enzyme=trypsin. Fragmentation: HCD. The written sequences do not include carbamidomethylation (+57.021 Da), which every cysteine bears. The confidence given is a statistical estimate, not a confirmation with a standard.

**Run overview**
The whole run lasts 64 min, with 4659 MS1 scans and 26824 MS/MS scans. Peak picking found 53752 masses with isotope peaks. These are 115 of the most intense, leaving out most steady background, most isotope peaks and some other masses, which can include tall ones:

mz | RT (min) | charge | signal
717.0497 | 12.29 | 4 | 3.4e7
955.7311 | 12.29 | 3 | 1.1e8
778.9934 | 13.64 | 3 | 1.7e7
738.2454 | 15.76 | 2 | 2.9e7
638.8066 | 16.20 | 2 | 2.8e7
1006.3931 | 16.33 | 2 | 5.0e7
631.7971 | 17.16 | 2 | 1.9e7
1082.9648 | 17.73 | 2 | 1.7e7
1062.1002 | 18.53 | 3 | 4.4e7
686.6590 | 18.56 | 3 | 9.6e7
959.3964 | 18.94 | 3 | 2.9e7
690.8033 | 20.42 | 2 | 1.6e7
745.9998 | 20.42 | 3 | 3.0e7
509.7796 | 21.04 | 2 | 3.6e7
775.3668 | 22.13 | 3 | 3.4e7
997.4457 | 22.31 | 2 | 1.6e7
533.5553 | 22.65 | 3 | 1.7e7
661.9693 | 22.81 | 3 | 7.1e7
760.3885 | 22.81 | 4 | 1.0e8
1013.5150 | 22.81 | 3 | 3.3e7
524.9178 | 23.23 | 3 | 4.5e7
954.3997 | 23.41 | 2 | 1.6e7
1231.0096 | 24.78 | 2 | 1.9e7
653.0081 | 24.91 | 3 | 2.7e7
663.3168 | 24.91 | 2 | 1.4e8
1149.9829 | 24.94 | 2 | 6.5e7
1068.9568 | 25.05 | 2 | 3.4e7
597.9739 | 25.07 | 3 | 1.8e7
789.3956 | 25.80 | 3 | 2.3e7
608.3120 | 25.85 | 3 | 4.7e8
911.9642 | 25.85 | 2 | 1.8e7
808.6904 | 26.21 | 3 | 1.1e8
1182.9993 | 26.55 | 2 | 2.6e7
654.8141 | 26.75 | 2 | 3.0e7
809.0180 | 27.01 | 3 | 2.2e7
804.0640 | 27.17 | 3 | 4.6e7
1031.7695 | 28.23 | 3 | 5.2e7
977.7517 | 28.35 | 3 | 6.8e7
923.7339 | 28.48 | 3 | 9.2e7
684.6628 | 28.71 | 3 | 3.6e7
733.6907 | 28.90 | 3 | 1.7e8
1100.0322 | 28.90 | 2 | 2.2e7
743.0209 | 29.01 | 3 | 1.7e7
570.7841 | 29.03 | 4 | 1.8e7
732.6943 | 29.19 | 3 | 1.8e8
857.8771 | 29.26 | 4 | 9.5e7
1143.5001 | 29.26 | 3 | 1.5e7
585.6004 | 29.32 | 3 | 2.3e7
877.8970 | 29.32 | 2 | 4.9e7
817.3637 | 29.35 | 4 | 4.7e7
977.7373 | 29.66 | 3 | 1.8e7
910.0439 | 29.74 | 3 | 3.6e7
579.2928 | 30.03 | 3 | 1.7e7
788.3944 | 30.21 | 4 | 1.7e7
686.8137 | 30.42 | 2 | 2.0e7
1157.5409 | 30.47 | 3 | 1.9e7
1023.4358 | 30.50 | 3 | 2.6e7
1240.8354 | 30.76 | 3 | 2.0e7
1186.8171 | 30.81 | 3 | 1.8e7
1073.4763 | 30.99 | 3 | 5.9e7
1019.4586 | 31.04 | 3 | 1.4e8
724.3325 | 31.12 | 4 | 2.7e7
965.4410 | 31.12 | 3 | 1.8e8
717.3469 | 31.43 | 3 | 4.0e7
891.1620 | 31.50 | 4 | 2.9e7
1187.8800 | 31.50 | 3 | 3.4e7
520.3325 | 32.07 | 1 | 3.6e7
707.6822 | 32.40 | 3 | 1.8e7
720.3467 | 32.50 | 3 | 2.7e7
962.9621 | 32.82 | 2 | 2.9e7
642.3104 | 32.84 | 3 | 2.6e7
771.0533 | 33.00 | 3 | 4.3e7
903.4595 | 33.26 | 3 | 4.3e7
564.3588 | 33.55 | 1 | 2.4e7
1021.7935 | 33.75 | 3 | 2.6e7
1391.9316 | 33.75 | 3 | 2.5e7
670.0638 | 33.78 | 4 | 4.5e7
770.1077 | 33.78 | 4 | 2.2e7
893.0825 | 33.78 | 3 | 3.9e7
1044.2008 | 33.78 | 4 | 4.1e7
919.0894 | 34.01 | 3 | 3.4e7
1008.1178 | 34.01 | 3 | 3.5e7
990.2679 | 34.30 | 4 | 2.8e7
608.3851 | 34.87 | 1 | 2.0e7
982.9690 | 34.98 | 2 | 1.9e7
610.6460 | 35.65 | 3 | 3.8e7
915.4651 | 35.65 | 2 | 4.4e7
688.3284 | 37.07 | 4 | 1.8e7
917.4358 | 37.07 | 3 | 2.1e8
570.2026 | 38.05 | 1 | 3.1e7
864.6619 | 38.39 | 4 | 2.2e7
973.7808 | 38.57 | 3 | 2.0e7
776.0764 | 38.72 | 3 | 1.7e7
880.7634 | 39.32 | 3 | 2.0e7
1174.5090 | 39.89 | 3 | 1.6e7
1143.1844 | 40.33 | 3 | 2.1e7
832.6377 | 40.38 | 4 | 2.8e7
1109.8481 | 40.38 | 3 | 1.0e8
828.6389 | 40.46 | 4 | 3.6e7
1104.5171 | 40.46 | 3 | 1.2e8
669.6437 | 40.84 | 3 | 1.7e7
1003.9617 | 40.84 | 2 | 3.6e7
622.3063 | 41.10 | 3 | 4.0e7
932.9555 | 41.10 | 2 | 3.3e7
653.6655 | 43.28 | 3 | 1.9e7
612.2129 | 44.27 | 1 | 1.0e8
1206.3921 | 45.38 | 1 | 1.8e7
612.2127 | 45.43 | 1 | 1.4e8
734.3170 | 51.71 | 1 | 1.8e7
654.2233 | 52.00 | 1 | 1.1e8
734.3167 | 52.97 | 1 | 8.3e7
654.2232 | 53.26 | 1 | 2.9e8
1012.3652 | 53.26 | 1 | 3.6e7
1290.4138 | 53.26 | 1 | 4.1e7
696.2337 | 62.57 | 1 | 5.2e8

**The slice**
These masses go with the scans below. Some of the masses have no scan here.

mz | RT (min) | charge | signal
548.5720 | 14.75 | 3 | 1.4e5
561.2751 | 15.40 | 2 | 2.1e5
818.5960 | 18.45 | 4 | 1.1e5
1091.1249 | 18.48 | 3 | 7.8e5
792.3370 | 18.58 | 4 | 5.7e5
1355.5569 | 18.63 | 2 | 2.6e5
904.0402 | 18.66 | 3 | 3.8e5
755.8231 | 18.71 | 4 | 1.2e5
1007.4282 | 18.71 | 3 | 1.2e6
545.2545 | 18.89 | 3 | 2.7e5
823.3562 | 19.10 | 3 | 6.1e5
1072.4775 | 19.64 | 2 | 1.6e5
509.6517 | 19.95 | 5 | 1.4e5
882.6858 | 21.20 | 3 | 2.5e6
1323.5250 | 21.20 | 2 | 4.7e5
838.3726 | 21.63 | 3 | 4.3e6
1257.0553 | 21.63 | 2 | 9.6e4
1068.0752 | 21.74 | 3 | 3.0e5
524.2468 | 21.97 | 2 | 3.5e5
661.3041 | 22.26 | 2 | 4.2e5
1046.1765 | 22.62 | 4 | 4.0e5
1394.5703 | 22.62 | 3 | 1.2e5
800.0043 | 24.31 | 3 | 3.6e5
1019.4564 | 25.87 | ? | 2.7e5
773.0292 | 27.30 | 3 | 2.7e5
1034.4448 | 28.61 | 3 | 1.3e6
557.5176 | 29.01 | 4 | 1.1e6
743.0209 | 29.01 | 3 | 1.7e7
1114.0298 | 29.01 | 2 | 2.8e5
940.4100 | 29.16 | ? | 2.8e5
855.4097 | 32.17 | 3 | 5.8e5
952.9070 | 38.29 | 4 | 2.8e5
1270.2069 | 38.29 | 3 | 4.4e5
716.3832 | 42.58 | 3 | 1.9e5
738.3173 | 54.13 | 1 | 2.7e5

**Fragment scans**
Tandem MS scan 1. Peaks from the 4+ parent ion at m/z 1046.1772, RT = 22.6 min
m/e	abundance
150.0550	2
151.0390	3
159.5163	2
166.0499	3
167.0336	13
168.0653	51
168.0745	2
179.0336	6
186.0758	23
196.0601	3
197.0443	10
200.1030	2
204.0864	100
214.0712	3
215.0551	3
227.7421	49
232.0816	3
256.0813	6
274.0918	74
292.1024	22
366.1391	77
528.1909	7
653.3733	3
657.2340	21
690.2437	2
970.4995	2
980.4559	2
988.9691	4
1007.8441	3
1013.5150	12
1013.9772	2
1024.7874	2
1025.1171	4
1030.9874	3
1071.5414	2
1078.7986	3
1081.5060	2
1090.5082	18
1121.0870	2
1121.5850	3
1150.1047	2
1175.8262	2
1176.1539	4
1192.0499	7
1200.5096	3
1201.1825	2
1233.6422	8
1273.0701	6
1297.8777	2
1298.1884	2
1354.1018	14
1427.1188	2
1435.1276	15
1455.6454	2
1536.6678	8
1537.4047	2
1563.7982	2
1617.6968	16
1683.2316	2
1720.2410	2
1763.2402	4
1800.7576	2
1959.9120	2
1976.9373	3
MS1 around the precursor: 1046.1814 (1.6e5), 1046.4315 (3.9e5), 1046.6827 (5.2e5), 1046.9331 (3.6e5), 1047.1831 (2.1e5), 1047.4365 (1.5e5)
Suggested sequence: AQEAGYTN[+2204.7724]ATTTDQHGLAK (90%)
Peak annotations: 168.0653 [oxonium HexNAc-2H2O]; 186.0758 [oxonium HexNAc-H2O]; 200.1030 [b2]; 204.0864 [oxonium HexNAc]; 274.0918 [oxonium NeuAc-H2O]; 292.1024 [oxonium NeuAc]; 366.1391 [oxonium HexHexNAc]; 528.1909 [oxonium Hex2HexNAc]; 653.3733 [y6]; 657.2340 [oxonium HexHexNAcNeuAc]; 970.4995 [y9]; 988.9691 [Y0^2]; 1071.5414 [y10]; 1090.5082 [Y1^2]; 1192.0499 [Y2^2]; 1273.0701 [Y3^2]; 1354.1018 [Y4^2]; 1435.1276 [Y5^2]; 1976.9373 [Y0]

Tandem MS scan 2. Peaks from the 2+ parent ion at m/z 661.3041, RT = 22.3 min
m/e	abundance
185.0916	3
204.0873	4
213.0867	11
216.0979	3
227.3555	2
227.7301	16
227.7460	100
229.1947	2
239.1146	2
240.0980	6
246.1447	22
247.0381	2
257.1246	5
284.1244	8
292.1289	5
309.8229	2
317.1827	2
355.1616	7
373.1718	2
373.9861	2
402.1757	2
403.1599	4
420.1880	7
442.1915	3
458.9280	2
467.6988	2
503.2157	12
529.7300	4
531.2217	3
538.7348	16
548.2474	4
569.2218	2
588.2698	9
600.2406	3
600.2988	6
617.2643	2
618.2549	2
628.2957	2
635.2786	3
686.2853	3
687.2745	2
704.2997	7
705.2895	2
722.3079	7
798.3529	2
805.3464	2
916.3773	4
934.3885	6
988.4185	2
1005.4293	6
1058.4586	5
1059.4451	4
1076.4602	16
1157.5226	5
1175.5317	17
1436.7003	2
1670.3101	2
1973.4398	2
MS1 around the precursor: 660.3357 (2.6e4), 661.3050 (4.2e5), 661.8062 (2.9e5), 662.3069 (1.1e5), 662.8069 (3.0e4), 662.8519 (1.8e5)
Suggested sequence: QQYQSSPDAAVQ (99%)
Peak annotations: 239.1146 [b2-H2O]; 240.0980 [b2-NH3]; 246.1447 [y2]; 257.1246 [b2]; 284.1244 [internal PDA]; 317.1827 [y3]; 355.1616 [internal PDAA]; 402.1757 [b3-H2O]; 403.1599 [b3-NH3]; 420.1880 [b3]; 531.2217 [b4-NH3]; 548.2474 [b4]; 600.2988 [y6]; 617.2643 [b5-H2O]; 618.2549 [b5-NH3]; 635.2786 [b5]; 704.2997 [b6-H2O]; 705.2895 [b6-NH3]; 722.3079 [b6]; 916.3773 [b8-H2O]; 934.3885 [b8]; 1005.4293 [b9]; 1058.4586 [b10-H2O]; 1059.4451 [b10-NH3]; 1076.4602 [b10]; 1157.5226 [b11-H2O]; 1175.5317 [b11]

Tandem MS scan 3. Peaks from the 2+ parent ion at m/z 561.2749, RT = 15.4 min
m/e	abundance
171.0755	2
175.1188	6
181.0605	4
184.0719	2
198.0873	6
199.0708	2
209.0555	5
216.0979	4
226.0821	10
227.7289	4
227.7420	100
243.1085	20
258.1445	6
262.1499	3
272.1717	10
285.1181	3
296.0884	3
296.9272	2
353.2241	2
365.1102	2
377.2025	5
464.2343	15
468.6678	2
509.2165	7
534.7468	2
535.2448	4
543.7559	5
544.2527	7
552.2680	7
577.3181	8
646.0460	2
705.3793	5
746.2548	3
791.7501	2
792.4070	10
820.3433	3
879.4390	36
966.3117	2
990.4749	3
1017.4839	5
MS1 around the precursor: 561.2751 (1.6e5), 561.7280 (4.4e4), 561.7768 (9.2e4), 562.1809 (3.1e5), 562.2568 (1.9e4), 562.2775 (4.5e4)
Suggested sequence: NQSSQISTEK (99%)
Peak annotations: 226.0821 [b2-NH3]; 243.1085 [b2]; 258.1445 [y2-H2O]; 377.2025 [y3]; 464.2343 [y4]; 552.2680 [precursor-H2O^2]; 577.3181 [y5]; 705.3793 [y6]; 792.4070 [y7]; 879.4390 [y8]; 990.4749 [y9-NH3]

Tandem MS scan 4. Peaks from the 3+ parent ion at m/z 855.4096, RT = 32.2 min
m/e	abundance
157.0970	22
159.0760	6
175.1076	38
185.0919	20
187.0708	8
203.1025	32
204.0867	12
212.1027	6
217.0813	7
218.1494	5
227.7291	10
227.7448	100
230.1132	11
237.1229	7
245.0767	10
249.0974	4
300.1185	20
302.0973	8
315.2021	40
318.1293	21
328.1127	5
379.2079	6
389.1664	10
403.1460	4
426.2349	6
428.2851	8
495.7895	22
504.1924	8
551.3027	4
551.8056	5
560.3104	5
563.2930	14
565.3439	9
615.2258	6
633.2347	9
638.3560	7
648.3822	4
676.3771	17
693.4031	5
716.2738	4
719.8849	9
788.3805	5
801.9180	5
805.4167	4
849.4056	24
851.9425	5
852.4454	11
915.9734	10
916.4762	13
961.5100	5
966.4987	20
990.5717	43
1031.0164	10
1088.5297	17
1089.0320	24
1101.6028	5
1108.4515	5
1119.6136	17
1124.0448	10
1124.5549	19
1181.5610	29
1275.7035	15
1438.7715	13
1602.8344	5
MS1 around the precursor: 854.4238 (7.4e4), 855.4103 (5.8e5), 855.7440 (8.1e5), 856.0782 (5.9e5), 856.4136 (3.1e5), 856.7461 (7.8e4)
Suggested sequence: TTDADETQTYYGVEPSLQHLPAK (99%)
Peak annotations: 157.0970 [internal GV]; 159.0760 [internal DA-CO]; 175.1076 [a2]; 185.0919 [b2-H2O]; 187.0708 [internal DA]; 203.1025 [b2]; 212.1027 [internal TQ-H2O]; 217.0813 [internal TD]; 218.1494 [y2]; 230.1132 [internal TQ]; 245.0767 [internal DE]; 300.1185 [b3-H2O]; 302.0973 [internal DAD]; 315.2021 [y3]; 318.1293 [b3]; 379.2079 [internal LQH]; 389.1664 [b4]; 403.1460 [internal TDAD]; 426.2349 [internal PSLQ]; 428.2851 [y4]; 495.7895 [y9^2]; 504.1924 [b5]; 551.3027 [y10-H2O^2]; 551.8056 [y10-H2O^2 M+1]; 560.3104 [y10^2]; 563.2930 [internal PSLQH]; 565.3439 [y5]; 615.2258 [b6-H2O]; 633.2347 [b6]; 638.3560 [y12^2]; 676.3771 [y6-NH3]; 693.4031 [y6]; 716.2738 [b7-H2O]; 719.8849 [y13^2]; 849.4056 [precursor-H2O^3]; 851.9425 [y15^2]; 915.9734 [y16^2]; 916.4762 [y16^2 M+1]; 966.4987 [y17^2]; 990.5717 [y9]; 1031.0164 [y18^2]; 1088.5297 [y19^2]; 1089.0320 [y19^2 M+1]; 1101.6028 [y10-H2O]; 1119.6136 [y10]; 1124.0448 [y20^2]; 1124.5549 [y20^2 M+1]; 1181.5610 [y21^2]; 1275.7035 [y12]; 1438.7715 [y13]

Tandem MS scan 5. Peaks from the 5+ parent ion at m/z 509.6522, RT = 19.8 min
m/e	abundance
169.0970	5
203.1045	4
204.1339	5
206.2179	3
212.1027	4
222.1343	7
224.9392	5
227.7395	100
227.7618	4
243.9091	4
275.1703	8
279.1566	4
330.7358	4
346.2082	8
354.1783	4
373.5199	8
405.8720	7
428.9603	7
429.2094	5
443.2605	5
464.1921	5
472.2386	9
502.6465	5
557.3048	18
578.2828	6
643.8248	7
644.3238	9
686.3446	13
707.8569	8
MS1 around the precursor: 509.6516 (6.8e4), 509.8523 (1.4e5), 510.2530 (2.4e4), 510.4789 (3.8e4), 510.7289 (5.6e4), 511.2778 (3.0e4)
Suggested sequence: TEGHEEKPLPPAQSQTQEGGPAAGK (90%)
Peak annotations: 203.1045 [a2]; 204.1339 [y2]; 212.1027 [internal GGP]; 222.1343 [y5^2]; 275.1703 [y3]; 279.1566 [y7^2]; 346.2082 [y4]; 373.5199 [b10^3]; 405.8720 [b11^3]; 443.2605 [y5]; 472.2386 [b13^3]; 557.3048 [y7]; 643.8248 [b12^2]; 644.3238 [b12^2 M+1]; 686.3446 [y8]; 707.8569 [b13^2]

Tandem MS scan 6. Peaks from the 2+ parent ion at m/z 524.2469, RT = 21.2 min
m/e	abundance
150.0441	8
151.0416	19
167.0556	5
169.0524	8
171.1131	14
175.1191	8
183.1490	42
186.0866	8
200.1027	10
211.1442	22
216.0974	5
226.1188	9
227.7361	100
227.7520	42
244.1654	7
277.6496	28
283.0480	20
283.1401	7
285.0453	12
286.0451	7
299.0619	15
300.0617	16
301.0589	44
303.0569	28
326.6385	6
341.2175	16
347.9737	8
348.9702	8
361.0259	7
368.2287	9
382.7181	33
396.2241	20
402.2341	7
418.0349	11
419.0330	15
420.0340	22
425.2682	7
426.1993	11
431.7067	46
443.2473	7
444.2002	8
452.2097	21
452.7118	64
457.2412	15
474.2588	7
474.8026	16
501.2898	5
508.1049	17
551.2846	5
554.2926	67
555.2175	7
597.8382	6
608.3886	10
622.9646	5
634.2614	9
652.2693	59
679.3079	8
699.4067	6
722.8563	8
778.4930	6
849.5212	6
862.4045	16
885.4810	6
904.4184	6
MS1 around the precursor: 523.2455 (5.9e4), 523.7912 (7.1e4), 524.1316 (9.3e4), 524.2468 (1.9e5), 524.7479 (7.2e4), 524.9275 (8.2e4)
Suggested sequence: GGAPLPPSGS[+79.9663]K (40%); or GGAPLPPS[+79.9663]GSK (25%)
Peak annotations for the leading candidate: 186.0866 [b3]; 226.1188 [internal GAP]; 277.6496 [y6-H3PO4^2]; 283.1401 [b4]; 326.6385 [y6^2]; 368.2287 [a5]; 382.7181 [y8-H3PO4^2]; 396.2241 [b5]; 431.7067 [y8^2]; 457.2412 [y5-H3PO4]; 554.2926 [y6-H3PO4]; 555.2175 [y5]; 634.2614 [y6-H2O]; 652.2693 [y6]; 862.4045 [y8]

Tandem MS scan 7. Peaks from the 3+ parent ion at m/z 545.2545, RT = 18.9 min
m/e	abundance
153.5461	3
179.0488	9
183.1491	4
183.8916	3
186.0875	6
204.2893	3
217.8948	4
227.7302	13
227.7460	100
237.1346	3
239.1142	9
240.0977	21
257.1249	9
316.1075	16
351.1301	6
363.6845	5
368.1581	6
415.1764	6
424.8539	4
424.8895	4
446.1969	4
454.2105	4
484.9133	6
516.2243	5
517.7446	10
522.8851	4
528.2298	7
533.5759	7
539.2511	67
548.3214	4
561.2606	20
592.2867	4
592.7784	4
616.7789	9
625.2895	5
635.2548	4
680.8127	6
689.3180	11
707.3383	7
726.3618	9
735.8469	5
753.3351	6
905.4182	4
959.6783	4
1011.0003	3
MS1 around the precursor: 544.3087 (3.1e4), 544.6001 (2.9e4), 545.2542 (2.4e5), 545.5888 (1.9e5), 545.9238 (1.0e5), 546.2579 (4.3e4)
Suggested sequence: QQQQSGNHPITVHC (99%)
Peak annotations: 179.0488 [y1]; 237.1346 [internal VH]; 239.1142 [b2-H2O]; 240.0977 [b2-NH3]; 257.1249 [b2]; 316.1075 [y2]; 363.6845 [y6^2]; 368.1581 [b3-NH3]; 415.1764 [y3]; 516.2243 [y4]; 517.7446 [y9^2]; 539.2511 [precursor-H2O^3]; 548.3214 [internal PITVH]; 561.2606 [y10^2]; 616.7789 [y11-NH3^2]; 625.2895 [y11^2]; 680.8127 [y12-NH3^2]; 689.3180 [y12^2]; 726.3618 [y6]

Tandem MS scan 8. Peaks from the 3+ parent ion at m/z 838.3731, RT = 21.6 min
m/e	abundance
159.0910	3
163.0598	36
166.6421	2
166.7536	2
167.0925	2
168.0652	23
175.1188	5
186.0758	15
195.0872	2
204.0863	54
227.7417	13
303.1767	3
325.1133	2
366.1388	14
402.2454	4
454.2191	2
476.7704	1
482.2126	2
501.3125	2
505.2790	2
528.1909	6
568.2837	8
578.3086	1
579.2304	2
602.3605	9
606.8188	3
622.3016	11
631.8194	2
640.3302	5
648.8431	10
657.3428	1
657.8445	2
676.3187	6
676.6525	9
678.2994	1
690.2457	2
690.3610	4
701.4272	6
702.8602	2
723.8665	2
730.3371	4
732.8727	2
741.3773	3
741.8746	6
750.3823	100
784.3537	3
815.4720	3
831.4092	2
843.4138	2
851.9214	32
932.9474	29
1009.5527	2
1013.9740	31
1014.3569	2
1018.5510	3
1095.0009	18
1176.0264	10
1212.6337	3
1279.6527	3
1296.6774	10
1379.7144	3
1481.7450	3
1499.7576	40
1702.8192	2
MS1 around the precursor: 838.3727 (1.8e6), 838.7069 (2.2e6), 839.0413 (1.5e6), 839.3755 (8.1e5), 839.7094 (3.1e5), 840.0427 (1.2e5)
Suggested sequence: WTGHN[+1216.4229]VTVVQR (90%)
Peak annotations: 159.0910 [Imm-W]; 167.0925 [internal GH-CO]; 168.0652 [oxonium HexNAc-2H2O]; 175.1188 [y1]; 186.0758 [oxonium HexNAc-H2O]; 195.0872 [internal GH]; 204.0863 [oxonium HexNAc]; 303.1767 [y2]; 366.1388 [oxonium HexHexNAc]; 402.2454 [y3]; 454.2191 [a4]; 476.7704 [y8^2]; 482.2126 [b4]; 501.3125 [y4]; 505.2790 [y9^2]; 528.1909 [oxonium Hex2HexNAc]; 568.2837 [Y2^3]; 579.2304 [b5-NH3]; 602.3605 [y5]; 622.3016 [Y3^3]; 648.8431 [Y0^2]; 676.3187 [Y4^3]; 676.6525 [Y4^3 M+1]; 678.2994 [b6-NH3]; 701.4272 [y6]; 730.3371 [Y5^3]; 750.3823 [Y1^2]; 815.4720 [y7]; 851.9214 [Y2^2]; 932.9474 [Y3^2]; 1009.5527 [y9]; 1013.9740 [Y4^2]; 1095.0009 [Y5^2]; 1296.6774 [Y0]; 1499.7576 [Y1]

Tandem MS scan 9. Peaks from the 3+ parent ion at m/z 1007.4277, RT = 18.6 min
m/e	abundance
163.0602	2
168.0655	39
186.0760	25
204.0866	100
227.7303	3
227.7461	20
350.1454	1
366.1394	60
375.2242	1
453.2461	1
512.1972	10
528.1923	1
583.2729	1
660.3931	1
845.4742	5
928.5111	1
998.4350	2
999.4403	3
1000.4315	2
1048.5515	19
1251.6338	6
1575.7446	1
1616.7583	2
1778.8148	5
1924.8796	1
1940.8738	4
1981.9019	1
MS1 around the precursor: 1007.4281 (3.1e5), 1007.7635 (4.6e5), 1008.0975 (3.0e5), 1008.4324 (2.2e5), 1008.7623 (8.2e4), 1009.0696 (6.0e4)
Suggested sequence: AN[+2174.7983]ATIEVK (90%)
Peak annotations: 168.0655 [oxonium HexNAc-2H2O]; 186.0760 [oxonium HexNAc-H2O]; 204.0866 [oxonium HexNAc]; 366.1394 [oxonium HexHexNAc]; 375.2242 [y3]; 453.2461 [b5-H2O]; 512.1972 [oxonium HexHexNAcFuc]; 528.1923 [oxonium Hex2HexNAc]; 583.2729 [b6-NH3]; 660.3931 [y6]; 845.4742 [Y0]; 1048.5515 [Y1]; 1251.6338 [Y2]; 1575.7446 [Y4]

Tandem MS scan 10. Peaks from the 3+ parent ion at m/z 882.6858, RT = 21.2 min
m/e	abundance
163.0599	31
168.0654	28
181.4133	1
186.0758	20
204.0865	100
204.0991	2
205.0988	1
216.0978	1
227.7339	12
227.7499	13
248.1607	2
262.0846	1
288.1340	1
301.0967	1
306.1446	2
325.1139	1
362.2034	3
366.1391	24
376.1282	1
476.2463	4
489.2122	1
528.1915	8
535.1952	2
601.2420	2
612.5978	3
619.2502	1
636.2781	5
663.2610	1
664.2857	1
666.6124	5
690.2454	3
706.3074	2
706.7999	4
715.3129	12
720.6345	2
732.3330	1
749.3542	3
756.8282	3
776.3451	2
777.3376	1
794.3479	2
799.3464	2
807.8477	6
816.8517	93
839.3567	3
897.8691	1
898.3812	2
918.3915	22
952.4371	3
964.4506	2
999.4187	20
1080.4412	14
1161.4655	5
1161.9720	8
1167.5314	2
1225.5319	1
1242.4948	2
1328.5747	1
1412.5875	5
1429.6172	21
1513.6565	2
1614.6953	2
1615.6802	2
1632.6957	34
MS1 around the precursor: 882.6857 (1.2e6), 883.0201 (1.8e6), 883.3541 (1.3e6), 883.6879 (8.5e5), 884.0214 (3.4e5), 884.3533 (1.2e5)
Suggested sequence: FGTCSQLCN[+1216.4229]NTK (90%)
Peak annotations: 168.0654 [oxonium HexNAc-2H2O]; 186.0758 [oxonium HexNAc-H2O]; 204.0865 [oxonium HexNAc]; 205.0988 [b2]; 216.0978 [internal SQ]; 248.1607 [y2]; 262.0846 [internal TC]; 288.1340 [b3-H2O]; 306.1446 [b3]; 362.2034 [y3]; 366.1391 [oxonium HexHexNAc]; 376.1282 [internal CSQ]; 476.2463 [y4]; 489.2122 [internal CSQL]; 528.1915 [oxonium Hex2HexNAc]; 535.1952 [b5-H2O]; 612.5978 [Y2^3]; 619.2502 [y5-NH3]; 636.2781 [y5]; 663.2610 [b6-H2O]; 666.6124 [Y3^3]; 715.3129 [Y0^2]; 720.6345 [Y4^3]; 732.3330 [y6-NH3]; 749.3542 [y6]; 776.3451 [b7-H2O]; 794.3479 [b7]; 816.8517 [Y1^2]; 918.3915 [Y2^2]; 964.4506 [y8]; 999.4187 [Y3^2]; 1080.4412 [Y4^2]; 1161.4655 [Y5^2]; 1161.9720 [Y5^2 M+1]; 1225.5319 [y10]; 1429.6172 [Y0]; 1632.6957 [Y1]

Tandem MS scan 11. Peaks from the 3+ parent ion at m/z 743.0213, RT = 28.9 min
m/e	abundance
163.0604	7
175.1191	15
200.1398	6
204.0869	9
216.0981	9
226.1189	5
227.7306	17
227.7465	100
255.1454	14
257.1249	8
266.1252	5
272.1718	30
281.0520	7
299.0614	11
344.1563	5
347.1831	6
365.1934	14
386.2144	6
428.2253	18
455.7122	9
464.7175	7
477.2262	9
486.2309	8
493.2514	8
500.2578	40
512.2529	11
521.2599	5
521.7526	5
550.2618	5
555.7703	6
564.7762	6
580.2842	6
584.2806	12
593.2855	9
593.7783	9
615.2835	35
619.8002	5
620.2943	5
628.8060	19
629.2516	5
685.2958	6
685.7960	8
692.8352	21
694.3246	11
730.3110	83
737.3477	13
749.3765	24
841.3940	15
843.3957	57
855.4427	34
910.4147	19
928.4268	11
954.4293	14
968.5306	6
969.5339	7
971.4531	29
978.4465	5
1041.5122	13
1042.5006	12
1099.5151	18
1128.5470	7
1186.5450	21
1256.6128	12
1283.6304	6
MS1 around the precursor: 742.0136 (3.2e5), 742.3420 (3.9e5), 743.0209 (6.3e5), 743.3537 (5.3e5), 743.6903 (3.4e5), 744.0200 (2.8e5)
Suggested sequence: NLHQSNFSLSGAQIDDNNPR (99%)
Peak annotations: 175.1191 [y1]; 200.1398 [a2]; 216.0981 [internal QS]; 255.1454 [y2-NH3]; 257.1249 [internal GAQ]; 266.1252 [internal HQ]; 272.1718 [y2]; 344.1563 [internal SGAQ]; 347.1831 [b3-H2O]; 365.1934 [b3]; 386.2144 [y3]; 455.7122 [b8-H2O^2]; 464.7175 [b8^2]; 477.2262 [y8-H2O^2]; 486.2309 [y8^2]; 493.2514 [b4]; 500.2578 [y4]; 512.2529 [b9-H2O^2]; 521.2599 [b9^2]; 521.7526 [y9^2]; 550.2618 [y10^2]; 555.7703 [b10-H2O^2]; 564.7762 [b10^2]; 580.2842 [b5]; 584.2806 [b11-H2O^2]; 593.2855 [b11^2]; 593.7783 [y11^2]; 615.2835 [y5]; 619.8002 [b12-H2O^2]; 620.2943 [b12-NH3^2]; 628.8060 [b12^2]; 692.8352 [b13^2]; 694.3246 [b6]; 730.3110 [y6]; 737.3477 [precursor-NH3^3]; 749.3765 [b14^2]; 841.3940 [b7]; 843.3957 [y7]; 910.4147 [b8-H2O]; 928.4268 [b8]; 954.4293 [y8-NH3]; 971.4531 [y8]; 978.4465 [b18^2]; 1041.5122 [b9]; 1042.5006 [y9]; 1099.5151 [y10]; 1128.5470 [b10]; 1186.5450 [y11]; 1256.6128 [b12]

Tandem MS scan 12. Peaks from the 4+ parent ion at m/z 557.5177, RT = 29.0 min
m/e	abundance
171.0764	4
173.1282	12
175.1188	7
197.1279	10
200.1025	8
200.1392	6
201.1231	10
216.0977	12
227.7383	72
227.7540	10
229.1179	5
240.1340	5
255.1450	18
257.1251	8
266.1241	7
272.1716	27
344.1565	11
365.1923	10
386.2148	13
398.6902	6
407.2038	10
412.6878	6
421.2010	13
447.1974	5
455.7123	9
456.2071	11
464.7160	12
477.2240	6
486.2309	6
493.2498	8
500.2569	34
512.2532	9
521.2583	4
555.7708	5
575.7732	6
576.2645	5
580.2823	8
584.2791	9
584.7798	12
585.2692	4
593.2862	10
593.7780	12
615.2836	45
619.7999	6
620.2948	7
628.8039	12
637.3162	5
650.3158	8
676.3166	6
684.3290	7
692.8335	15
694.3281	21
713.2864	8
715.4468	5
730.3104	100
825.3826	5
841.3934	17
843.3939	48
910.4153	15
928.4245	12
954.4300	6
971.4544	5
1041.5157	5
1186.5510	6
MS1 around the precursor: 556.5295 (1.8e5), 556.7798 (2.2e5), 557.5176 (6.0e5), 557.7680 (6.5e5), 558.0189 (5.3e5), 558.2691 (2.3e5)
Same neutral mass as scan 11, in a different charge state and at about the same time. Shared peaks include scan 11's y4, y5, y6, y7, y8, y8^2, y11 and y11^2.
Suggested sequence: NLHQSNFSLSGAQIDDNNPR (99%)
Peak annotations: 173.1282 [internal SL-CO]; 175.1188 [y1]; 200.1025 [internal AQ]; 200.1392 [a2]; 201.1231 [internal SL]; 216.0977 [internal QS]; 229.1179 [internal ID]; 255.1450 [y2-NH3]; 257.1251 [internal GAQ]; 266.1241 [internal HQ]; 272.1716 [y2]; 344.1565 [internal SGAQ]; 365.1923 [b3]; 386.2148 [y3]; 412.6878 [b7-NH3^2]; 421.2010 [b7^2]; 455.7123 [b8-H2O^2]; 456.2071 [b8-NH3^2]; 464.7160 [b8^2]; 477.2240 [y8-H2O^2]; 486.2309 [y8^2]; 493.2498 [b4]; 500.2569 [y4]; 512.2532 [b9-H2O^2]; 521.2583 [b9^2]; 555.7708 [b10-H2O^2]; 580.2823 [b5]; 584.2791 [b11-H2O^2]; 584.7798 [b11-H2O^2 M+1]; 593.2862 [b11^2]; 593.7780 [y11^2]; 615.2836 [y5]; 619.7999 [b12-H2O^2]; 620.2948 [b12-NH3^2]; 628.8039 [b12^2]; 650.3158 [y12^2]; 676.3166 [b6-H2O]; 692.8335 [b13^2]; 694.3281 [b6]; 713.2864 [y6-NH3]; 730.3104 [y6]; 825.3826 [y7-H2O]; 841.3934 [b7]; 843.3939 [y7]; 910.4153 [b8-H2O]; 928.4245 [b8]; 954.4300 [y8-NH3]; 971.4544 [y8]; 1041.5157 [b9]; 1186.5510 [y11]

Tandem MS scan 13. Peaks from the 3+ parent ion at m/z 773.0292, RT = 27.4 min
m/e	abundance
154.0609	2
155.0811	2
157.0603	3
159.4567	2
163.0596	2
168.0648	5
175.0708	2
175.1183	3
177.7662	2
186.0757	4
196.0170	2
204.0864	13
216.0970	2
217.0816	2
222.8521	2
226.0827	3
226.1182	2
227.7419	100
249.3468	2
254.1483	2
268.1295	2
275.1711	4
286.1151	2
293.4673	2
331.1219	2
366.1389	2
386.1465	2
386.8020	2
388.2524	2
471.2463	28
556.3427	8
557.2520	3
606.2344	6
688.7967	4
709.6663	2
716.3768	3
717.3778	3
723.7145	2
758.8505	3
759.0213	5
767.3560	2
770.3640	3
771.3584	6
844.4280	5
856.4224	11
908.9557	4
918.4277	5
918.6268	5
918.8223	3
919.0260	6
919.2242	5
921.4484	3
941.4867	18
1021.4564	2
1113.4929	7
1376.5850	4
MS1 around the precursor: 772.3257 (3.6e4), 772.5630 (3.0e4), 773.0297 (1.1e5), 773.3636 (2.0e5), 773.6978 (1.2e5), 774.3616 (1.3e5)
Suggested sequence: SSSSGAEPSTLGGGGGSPGACPALGAK (90%)
Peak annotations: 157.0603 [b2-H2O]; 175.0708 [b2]; 216.0970 [internal SGA]; 226.1182 [internal PGA]; 275.1711 [y3]; 331.1219 [b4-H2O]; 386.1465 [internal PGAC]; 388.2524 [y4]; 471.2463 [y10^2]; 556.3427 [y6]; 606.2344 [b7]; 716.3768 [y7]; 767.3560 [precursor-NH3^3]; 844.4280 [y9]; 856.4224 [y20^2]; 941.4867 [y10]; 1376.5850 [b17]

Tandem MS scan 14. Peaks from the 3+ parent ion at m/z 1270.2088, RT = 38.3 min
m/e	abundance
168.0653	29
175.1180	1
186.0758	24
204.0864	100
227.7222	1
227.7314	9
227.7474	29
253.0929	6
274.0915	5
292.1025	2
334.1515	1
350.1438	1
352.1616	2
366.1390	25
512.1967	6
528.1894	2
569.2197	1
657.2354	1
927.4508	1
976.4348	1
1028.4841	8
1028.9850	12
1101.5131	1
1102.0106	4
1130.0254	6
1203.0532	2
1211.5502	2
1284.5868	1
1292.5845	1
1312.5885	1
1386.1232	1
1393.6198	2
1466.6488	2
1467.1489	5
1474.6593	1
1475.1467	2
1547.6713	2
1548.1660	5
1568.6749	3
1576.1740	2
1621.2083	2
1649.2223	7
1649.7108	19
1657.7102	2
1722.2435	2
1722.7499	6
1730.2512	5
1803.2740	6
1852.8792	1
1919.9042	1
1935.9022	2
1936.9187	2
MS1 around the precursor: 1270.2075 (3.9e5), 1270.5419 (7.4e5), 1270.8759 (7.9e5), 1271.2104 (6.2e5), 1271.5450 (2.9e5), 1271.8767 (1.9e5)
Suggested sequence: HDVFCGFLLCTNLTR, glycosylated (about 1956 Da of glycan, composition uncertain) (90%)
Peak annotations: 168.0653 [oxonium HexNAc-2H2O]; 175.1180 [y1]; 186.0758 [oxonium HexNAc-H2O]; 204.0864 [oxonium HexNAc]; 253.0929 [b2]; 334.1515 [b3-H2O]; 352.1616 [b3]; 366.1390 [oxonium HexHexNAc]; 512.1967 [oxonium HexHexNAcFuc]; 528.1894 [oxonium Hex2HexNAc]; 976.4348 [b8]; 1028.4841 [Y1^2]; 1028.9850 [Y1^2 M+1]; 1101.5131 [Y1+Fuc^2]; 1130.0254 [Y2^2]; 1203.0532 [Y2+Fuc^2]; 1852.8792 [Y0]

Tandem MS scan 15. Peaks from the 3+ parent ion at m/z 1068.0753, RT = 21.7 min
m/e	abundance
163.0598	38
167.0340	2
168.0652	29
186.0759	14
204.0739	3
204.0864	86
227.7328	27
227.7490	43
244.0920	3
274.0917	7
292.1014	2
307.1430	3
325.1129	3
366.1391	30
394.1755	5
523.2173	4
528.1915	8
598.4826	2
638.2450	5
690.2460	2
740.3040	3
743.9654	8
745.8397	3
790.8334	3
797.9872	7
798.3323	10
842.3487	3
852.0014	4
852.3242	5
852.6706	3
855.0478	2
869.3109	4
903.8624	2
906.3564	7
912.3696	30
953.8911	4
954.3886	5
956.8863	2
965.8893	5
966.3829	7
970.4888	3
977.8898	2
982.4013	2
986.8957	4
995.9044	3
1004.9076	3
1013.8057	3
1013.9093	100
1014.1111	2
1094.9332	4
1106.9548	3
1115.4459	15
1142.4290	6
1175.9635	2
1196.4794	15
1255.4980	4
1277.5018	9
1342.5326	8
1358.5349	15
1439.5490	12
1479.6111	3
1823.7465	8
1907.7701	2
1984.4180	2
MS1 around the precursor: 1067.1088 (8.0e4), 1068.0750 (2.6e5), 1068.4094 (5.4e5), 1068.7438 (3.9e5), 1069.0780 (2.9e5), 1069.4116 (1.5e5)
Suggested sequence: NETHSICLACDESCK plus an N-glycan near 1378 Da; its composition is open (90%)
Peak annotations: 168.0652 [oxonium HexNAc-2H2O]; 186.0759 [oxonium HexNAc-H2O]; 204.0864 [oxonium HexNAc]; 244.0920 [b2]; 307.1430 [y2]; 366.1391 [oxonium HexHexNAc]; 394.1755 [y3]; 523.2173 [y4]; 528.1915 [oxonium Hex2HexNAc]; 638.2450 [y5]; 740.3040 [y12^2]; 743.9654 [Y2^3]; 790.8334 [y13^2]; 797.9872 [Y3^3]; 842.3487 [b7]; 852.0014 [Y4^3]; 869.3109 [y7]; 912.3696 [Y0^2]; 982.4013 [y8]; 1013.9093 [Y1^2]; 1115.4459 [Y2^2]; 1142.4290 [y9]; 1196.4794 [Y3^2]; 1255.4980 [y10]; 1277.5018 [Y4^2]; 1342.5326 [y11]; 1358.5349 [Y5^2]; 1479.6111 [y12]; 1823.7465 [Y0]

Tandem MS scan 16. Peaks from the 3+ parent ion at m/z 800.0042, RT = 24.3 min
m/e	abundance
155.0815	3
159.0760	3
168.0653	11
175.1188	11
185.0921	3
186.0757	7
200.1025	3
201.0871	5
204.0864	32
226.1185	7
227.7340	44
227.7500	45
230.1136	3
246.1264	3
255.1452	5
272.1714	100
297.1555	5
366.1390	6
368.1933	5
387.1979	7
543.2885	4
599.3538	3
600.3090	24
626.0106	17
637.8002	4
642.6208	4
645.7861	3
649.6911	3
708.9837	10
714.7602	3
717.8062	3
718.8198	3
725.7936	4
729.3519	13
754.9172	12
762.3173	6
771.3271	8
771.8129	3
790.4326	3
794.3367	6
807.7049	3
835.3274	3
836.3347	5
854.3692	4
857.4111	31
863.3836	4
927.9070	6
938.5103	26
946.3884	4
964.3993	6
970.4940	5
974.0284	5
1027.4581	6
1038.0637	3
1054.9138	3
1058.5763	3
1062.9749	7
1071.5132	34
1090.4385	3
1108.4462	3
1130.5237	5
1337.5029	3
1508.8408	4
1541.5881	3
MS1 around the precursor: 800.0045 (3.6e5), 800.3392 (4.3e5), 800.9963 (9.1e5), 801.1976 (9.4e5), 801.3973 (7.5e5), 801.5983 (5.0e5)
Suggested sequence: GATGGSSSSGSGAGSCCLGAEGGVDPR (99%)
Peak annotations: 175.1188 [y1]; 230.1136 [b3]; 255.1452 [y2-NH3]; 272.1714 [y2]; 387.1979 [y3]; 543.2885 [y5]; 600.3090 [y6]; 645.7861 [y12^2]; 717.8062 [y14^2]; 729.3519 [y7]; 836.3347 [b11]; 857.4111 [y9]; 946.3884 [b13-H2O]; 964.3993 [b13]; 970.4940 [y10]; 1090.4385 [b15-H2O]; 1108.4462 [b15]; 1130.5237 [y11]; 1541.5881 [b18]

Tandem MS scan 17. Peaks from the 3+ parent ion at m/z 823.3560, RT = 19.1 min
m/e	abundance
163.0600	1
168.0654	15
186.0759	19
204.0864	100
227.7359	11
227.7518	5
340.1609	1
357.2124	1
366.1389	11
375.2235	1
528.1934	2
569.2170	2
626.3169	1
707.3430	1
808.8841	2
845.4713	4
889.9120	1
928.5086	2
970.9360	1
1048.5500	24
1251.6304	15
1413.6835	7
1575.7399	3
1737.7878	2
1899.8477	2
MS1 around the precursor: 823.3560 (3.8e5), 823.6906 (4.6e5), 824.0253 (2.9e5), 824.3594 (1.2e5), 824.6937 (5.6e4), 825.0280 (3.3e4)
Suggested sequence: unassigned

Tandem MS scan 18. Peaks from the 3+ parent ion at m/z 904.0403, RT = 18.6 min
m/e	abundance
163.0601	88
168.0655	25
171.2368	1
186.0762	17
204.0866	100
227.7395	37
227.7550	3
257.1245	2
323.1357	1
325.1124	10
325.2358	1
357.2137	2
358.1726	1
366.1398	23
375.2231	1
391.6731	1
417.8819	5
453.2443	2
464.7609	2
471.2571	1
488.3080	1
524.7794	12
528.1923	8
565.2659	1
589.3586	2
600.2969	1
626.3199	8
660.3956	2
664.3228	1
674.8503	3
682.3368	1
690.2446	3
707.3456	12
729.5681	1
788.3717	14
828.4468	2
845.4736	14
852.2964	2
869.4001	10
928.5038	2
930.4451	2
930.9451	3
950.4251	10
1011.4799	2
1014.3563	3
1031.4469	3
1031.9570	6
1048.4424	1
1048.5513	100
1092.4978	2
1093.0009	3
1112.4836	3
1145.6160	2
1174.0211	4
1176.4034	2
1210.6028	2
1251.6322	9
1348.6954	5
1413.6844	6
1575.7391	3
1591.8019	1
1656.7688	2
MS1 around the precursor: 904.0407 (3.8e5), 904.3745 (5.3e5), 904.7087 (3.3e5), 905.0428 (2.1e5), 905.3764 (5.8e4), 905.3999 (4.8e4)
Suggested sequence: AN[+1864.6342]ATIEVK (90%)
Peak annotations: 168.0655 [oxonium HexNAc-2H2O]; 186.0762 [oxonium HexNAc-H2O]; 204.0866 [oxonium HexNAc]; 257.1245 [b3]; 357.2137 [y3-H2O]; 358.1726 [b4]; 366.1398 [oxonium HexHexNAc]; 375.2231 [y3]; 417.8819 [Y2^3]; 453.2443 [b5-H2O]; 471.2571 [b5]; 488.3080 [y4]; 524.7794 [Y1^2]; 528.1923 [oxonium Hex2HexNAc]; 589.3586 [y5]; 600.2969 [b6]; 626.3199 [Y2^2]; 660.3956 [y6]; 682.3368 [b7-NH3]; 707.3456 [Y3^2]; 788.3717 [Y4^2]; 845.4736 [Y0]; 869.4001 [Y5^2]; 1048.5513 [Y1]; 1251.6322 [Y2]; 1413.6844 [Y3]; 1575.7391 [Y4]

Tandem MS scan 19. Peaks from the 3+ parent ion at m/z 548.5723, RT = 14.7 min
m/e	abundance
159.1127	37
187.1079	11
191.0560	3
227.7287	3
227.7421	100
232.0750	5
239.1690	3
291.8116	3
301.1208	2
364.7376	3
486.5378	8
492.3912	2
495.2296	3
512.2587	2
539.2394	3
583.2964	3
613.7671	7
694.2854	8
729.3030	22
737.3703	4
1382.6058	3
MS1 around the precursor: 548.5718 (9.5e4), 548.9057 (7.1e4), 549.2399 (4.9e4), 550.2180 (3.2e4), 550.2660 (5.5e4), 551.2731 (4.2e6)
Suggested sequence: SVACTNCNGPAHNNK (90%)
Peak annotations: 159.1127 [a2]; 187.1079 [b2]; 486.5378 [y13^3]; 495.2296 [y4-NH3]; 512.2587 [y4]; 583.2964 [y5]; 613.7671 [y11^2]; 729.3030 [y13^2]; 737.3703 [y7]

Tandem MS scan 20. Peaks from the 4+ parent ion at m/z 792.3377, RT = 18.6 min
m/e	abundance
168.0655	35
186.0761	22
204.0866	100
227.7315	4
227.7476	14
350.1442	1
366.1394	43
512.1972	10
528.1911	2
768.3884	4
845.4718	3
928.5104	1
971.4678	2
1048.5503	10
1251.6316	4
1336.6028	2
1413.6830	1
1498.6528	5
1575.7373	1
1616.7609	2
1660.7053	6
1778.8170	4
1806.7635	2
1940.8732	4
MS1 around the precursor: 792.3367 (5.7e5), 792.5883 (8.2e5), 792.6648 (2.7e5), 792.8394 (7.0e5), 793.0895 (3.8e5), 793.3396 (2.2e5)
Suggested sequence: unknown

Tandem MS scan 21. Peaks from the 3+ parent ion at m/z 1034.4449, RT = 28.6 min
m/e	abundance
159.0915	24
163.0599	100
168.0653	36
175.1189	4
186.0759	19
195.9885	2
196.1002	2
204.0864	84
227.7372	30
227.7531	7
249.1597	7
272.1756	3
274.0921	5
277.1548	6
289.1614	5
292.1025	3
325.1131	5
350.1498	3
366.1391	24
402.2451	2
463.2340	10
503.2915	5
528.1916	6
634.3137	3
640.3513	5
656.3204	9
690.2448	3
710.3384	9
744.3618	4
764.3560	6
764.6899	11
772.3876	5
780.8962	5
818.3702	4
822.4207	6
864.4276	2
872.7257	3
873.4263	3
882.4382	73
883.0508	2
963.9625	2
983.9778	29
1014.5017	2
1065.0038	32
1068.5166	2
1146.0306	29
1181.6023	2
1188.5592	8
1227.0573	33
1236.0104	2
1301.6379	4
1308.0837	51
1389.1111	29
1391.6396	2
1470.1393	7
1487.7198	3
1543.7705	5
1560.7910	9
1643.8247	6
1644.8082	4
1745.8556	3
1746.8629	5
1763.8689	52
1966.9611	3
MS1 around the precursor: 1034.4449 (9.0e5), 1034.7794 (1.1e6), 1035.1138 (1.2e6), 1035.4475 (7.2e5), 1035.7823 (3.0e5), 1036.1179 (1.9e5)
Suggested sequence: LYWISSGNHTINR plus an N-glycan near 1541 Da; its composition is open (90%)
Peak annotations: 159.0915 [Imm-W]; 168.0653 [oxonium HexNAc-2H2O]; 175.1189 [y1]; 186.0759 [oxonium HexNAc-H2O]; 204.0864 [oxonium HexNAc]; 249.1597 [a2]; 277.1548 [b2]; 289.1614 [y2]; 350.1498 [internal YW]; 366.1391 [oxonium HexHexNAc]; 402.2451 [y3]; 463.2340 [b3]; 503.2915 [y4]; 528.1916 [oxonium Hex2HexNAc]; 634.3137 [y11-NH3^2]; 640.3513 [y5]; 656.3204 [Y2^3]; 710.3384 [Y3^3]; 764.3560 [Y4^3]; 764.6899 [Y4^3 M+1]; 780.8962 [Y0^2]; 818.3702 [Y5^3]; 882.4382 [Y1^2]; 983.9778 [Y2^2]; 1065.0038 [Y3^2]; 1146.0306 [Y4^2]; 1227.0573 [Y5^2]; 1560.7910 [Y0]; 1763.8689 [Y1]; 1966.9611 [Y2]

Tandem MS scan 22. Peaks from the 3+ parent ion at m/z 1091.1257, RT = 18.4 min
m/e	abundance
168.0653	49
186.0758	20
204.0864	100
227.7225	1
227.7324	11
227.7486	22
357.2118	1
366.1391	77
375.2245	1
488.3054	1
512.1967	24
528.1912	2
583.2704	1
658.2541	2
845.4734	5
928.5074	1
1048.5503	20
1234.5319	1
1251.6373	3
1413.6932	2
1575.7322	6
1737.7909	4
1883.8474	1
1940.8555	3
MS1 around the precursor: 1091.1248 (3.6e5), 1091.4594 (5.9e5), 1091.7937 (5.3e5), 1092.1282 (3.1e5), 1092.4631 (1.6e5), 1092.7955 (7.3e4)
Suggested sequence: ANATIEVK with an N-glycan of about 2426 Da, composition not settled (90%)
Peak annotations: 168.0653 [oxonium HexNAc-2H2O]; 186.0758 [oxonium HexNAc-H2O]; 204.0864 [oxonium HexNAc]; 357.2118 [y3-H2O]; 366.1391 [oxonium HexHexNAc]; 375.2245 [y3]; 488.3054 [y4]; 512.1967 [oxonium HexHexNAcFuc]; 528.1912 [oxonium Hex2HexNAc]; 583.2704 [b6-NH3]; 845.4734 [Y0]; 1048.5503 [Y1]; 1251.6373 [Y2]; 1413.6932 [Y3]; 1575.7322 [Y4]; 1737.7909 [Y5]

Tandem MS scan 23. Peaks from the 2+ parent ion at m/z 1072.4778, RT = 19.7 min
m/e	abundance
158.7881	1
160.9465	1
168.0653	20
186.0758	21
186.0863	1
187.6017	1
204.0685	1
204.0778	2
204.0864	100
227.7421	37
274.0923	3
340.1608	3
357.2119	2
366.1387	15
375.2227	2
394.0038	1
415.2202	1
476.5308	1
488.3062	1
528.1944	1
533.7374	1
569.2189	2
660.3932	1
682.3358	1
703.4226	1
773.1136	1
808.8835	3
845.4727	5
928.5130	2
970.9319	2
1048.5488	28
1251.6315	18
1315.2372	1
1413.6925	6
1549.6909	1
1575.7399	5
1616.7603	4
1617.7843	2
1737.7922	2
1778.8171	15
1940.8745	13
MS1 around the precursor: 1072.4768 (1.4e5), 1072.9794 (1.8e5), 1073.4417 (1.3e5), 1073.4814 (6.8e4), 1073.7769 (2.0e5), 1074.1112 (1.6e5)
Suggested sequence: AN[+1298.4760]ATIEVK (90%)
Peak annotations: 168.0653 [oxonium HexNAc-2H2O]; 186.0758 [oxonium HexNAc-H2O]; 186.0863 [b2]; 204.0864 [oxonium HexNAc]; 340.1608 [b4-H2O]; 357.2119 [y3-H2O]; 366.1387 [oxonium HexHexNAc]; 375.2227 [y3]; 415.2202 [internal ATIE]; 488.3062 [y4]; 528.1944 [oxonium Hex2HexNAc]; 660.3932 [y6]; 682.3358 [b7-NH3]; 845.4727 [Y0]; 1048.5488 [Y1]; 1251.6315 [Y2]; 1413.6925 [Y3]; 1575.7399 [Y4]; 1737.7922 [Y5]

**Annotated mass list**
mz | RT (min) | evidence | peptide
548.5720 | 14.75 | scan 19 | SVACTNCNGPAHNNK
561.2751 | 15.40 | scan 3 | NQSSQISTEK
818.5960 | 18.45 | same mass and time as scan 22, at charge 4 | ANATIEVK, glycosylated (about 2426 Da of glycan, composition uncertain)
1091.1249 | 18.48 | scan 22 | ANATIEVK plus an N-glycan near 2426 Da; its composition is open
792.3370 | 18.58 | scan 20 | no label
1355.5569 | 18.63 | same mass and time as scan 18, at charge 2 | AN[+1864.6342]ATIEVK
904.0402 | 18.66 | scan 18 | AN[+1864.6342]ATIEVK
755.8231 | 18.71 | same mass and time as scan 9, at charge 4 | AN[+2174.7983]ATIEVK
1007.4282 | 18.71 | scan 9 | AN[+2174.7983]ATIEVK
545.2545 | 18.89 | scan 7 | QQQQSGNHPITVHC
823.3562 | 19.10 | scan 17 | no label
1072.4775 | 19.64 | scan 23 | AN[+1298.4760]ATIEVK
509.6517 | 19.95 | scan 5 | TEGHEEKPLPPAQSQTQEGGPAAGK
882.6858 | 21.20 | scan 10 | FGTCSQLCN[+1216.4229]NTK
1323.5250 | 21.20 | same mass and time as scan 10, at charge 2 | FGTCSQLCN[+1216.4229]NTK
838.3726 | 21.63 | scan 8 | WTGHN[+1216.4229]VTVVQR
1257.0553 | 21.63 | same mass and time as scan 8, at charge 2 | WTGHN[+1216.4229]VTVVQR
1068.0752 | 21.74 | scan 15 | NETHSICLACDESCK carrying about 1378 Da of N-glycan of unsettled composition
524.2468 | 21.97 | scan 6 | GGAPLPPSGS[+79.9663]K (only a guess)
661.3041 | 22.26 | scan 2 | QQYQSSPDAAVQ
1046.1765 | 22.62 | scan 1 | AQEAGYTN[+2204.7724]ATTTDQHGLAK
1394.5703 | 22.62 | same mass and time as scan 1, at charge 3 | AQEAGYTN[+2204.7724]ATTTDQHGLAK
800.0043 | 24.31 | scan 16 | GATGGSSSSGSGAGSCCLGAEGGVDPR
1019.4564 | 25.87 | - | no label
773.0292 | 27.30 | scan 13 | SSSSGAEPSTLGGGGGSPGACPALGAK
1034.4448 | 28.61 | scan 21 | LYWISSGNHTINR with an N-glycan of about 1541 Da, composition not settled
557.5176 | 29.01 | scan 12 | NLHQSNFSLSGAQIDDNNPR
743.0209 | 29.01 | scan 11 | NLHQSNFSLSGAQIDDNNPR
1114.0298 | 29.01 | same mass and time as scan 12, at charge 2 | NLHQSNFSLSGAQIDDNNPR
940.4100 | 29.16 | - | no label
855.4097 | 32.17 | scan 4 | TTDADETQTYYGVEPSLQHLPAK
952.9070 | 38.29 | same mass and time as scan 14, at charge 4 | HDVFCGFLLCTNLTR, glycosylated (about 1956 Da of glycan, composition uncertain)
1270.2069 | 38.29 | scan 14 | HDVFCGFLLCTNLTR, glycosylated (about 1956 Da of glycan, composition uncertain)
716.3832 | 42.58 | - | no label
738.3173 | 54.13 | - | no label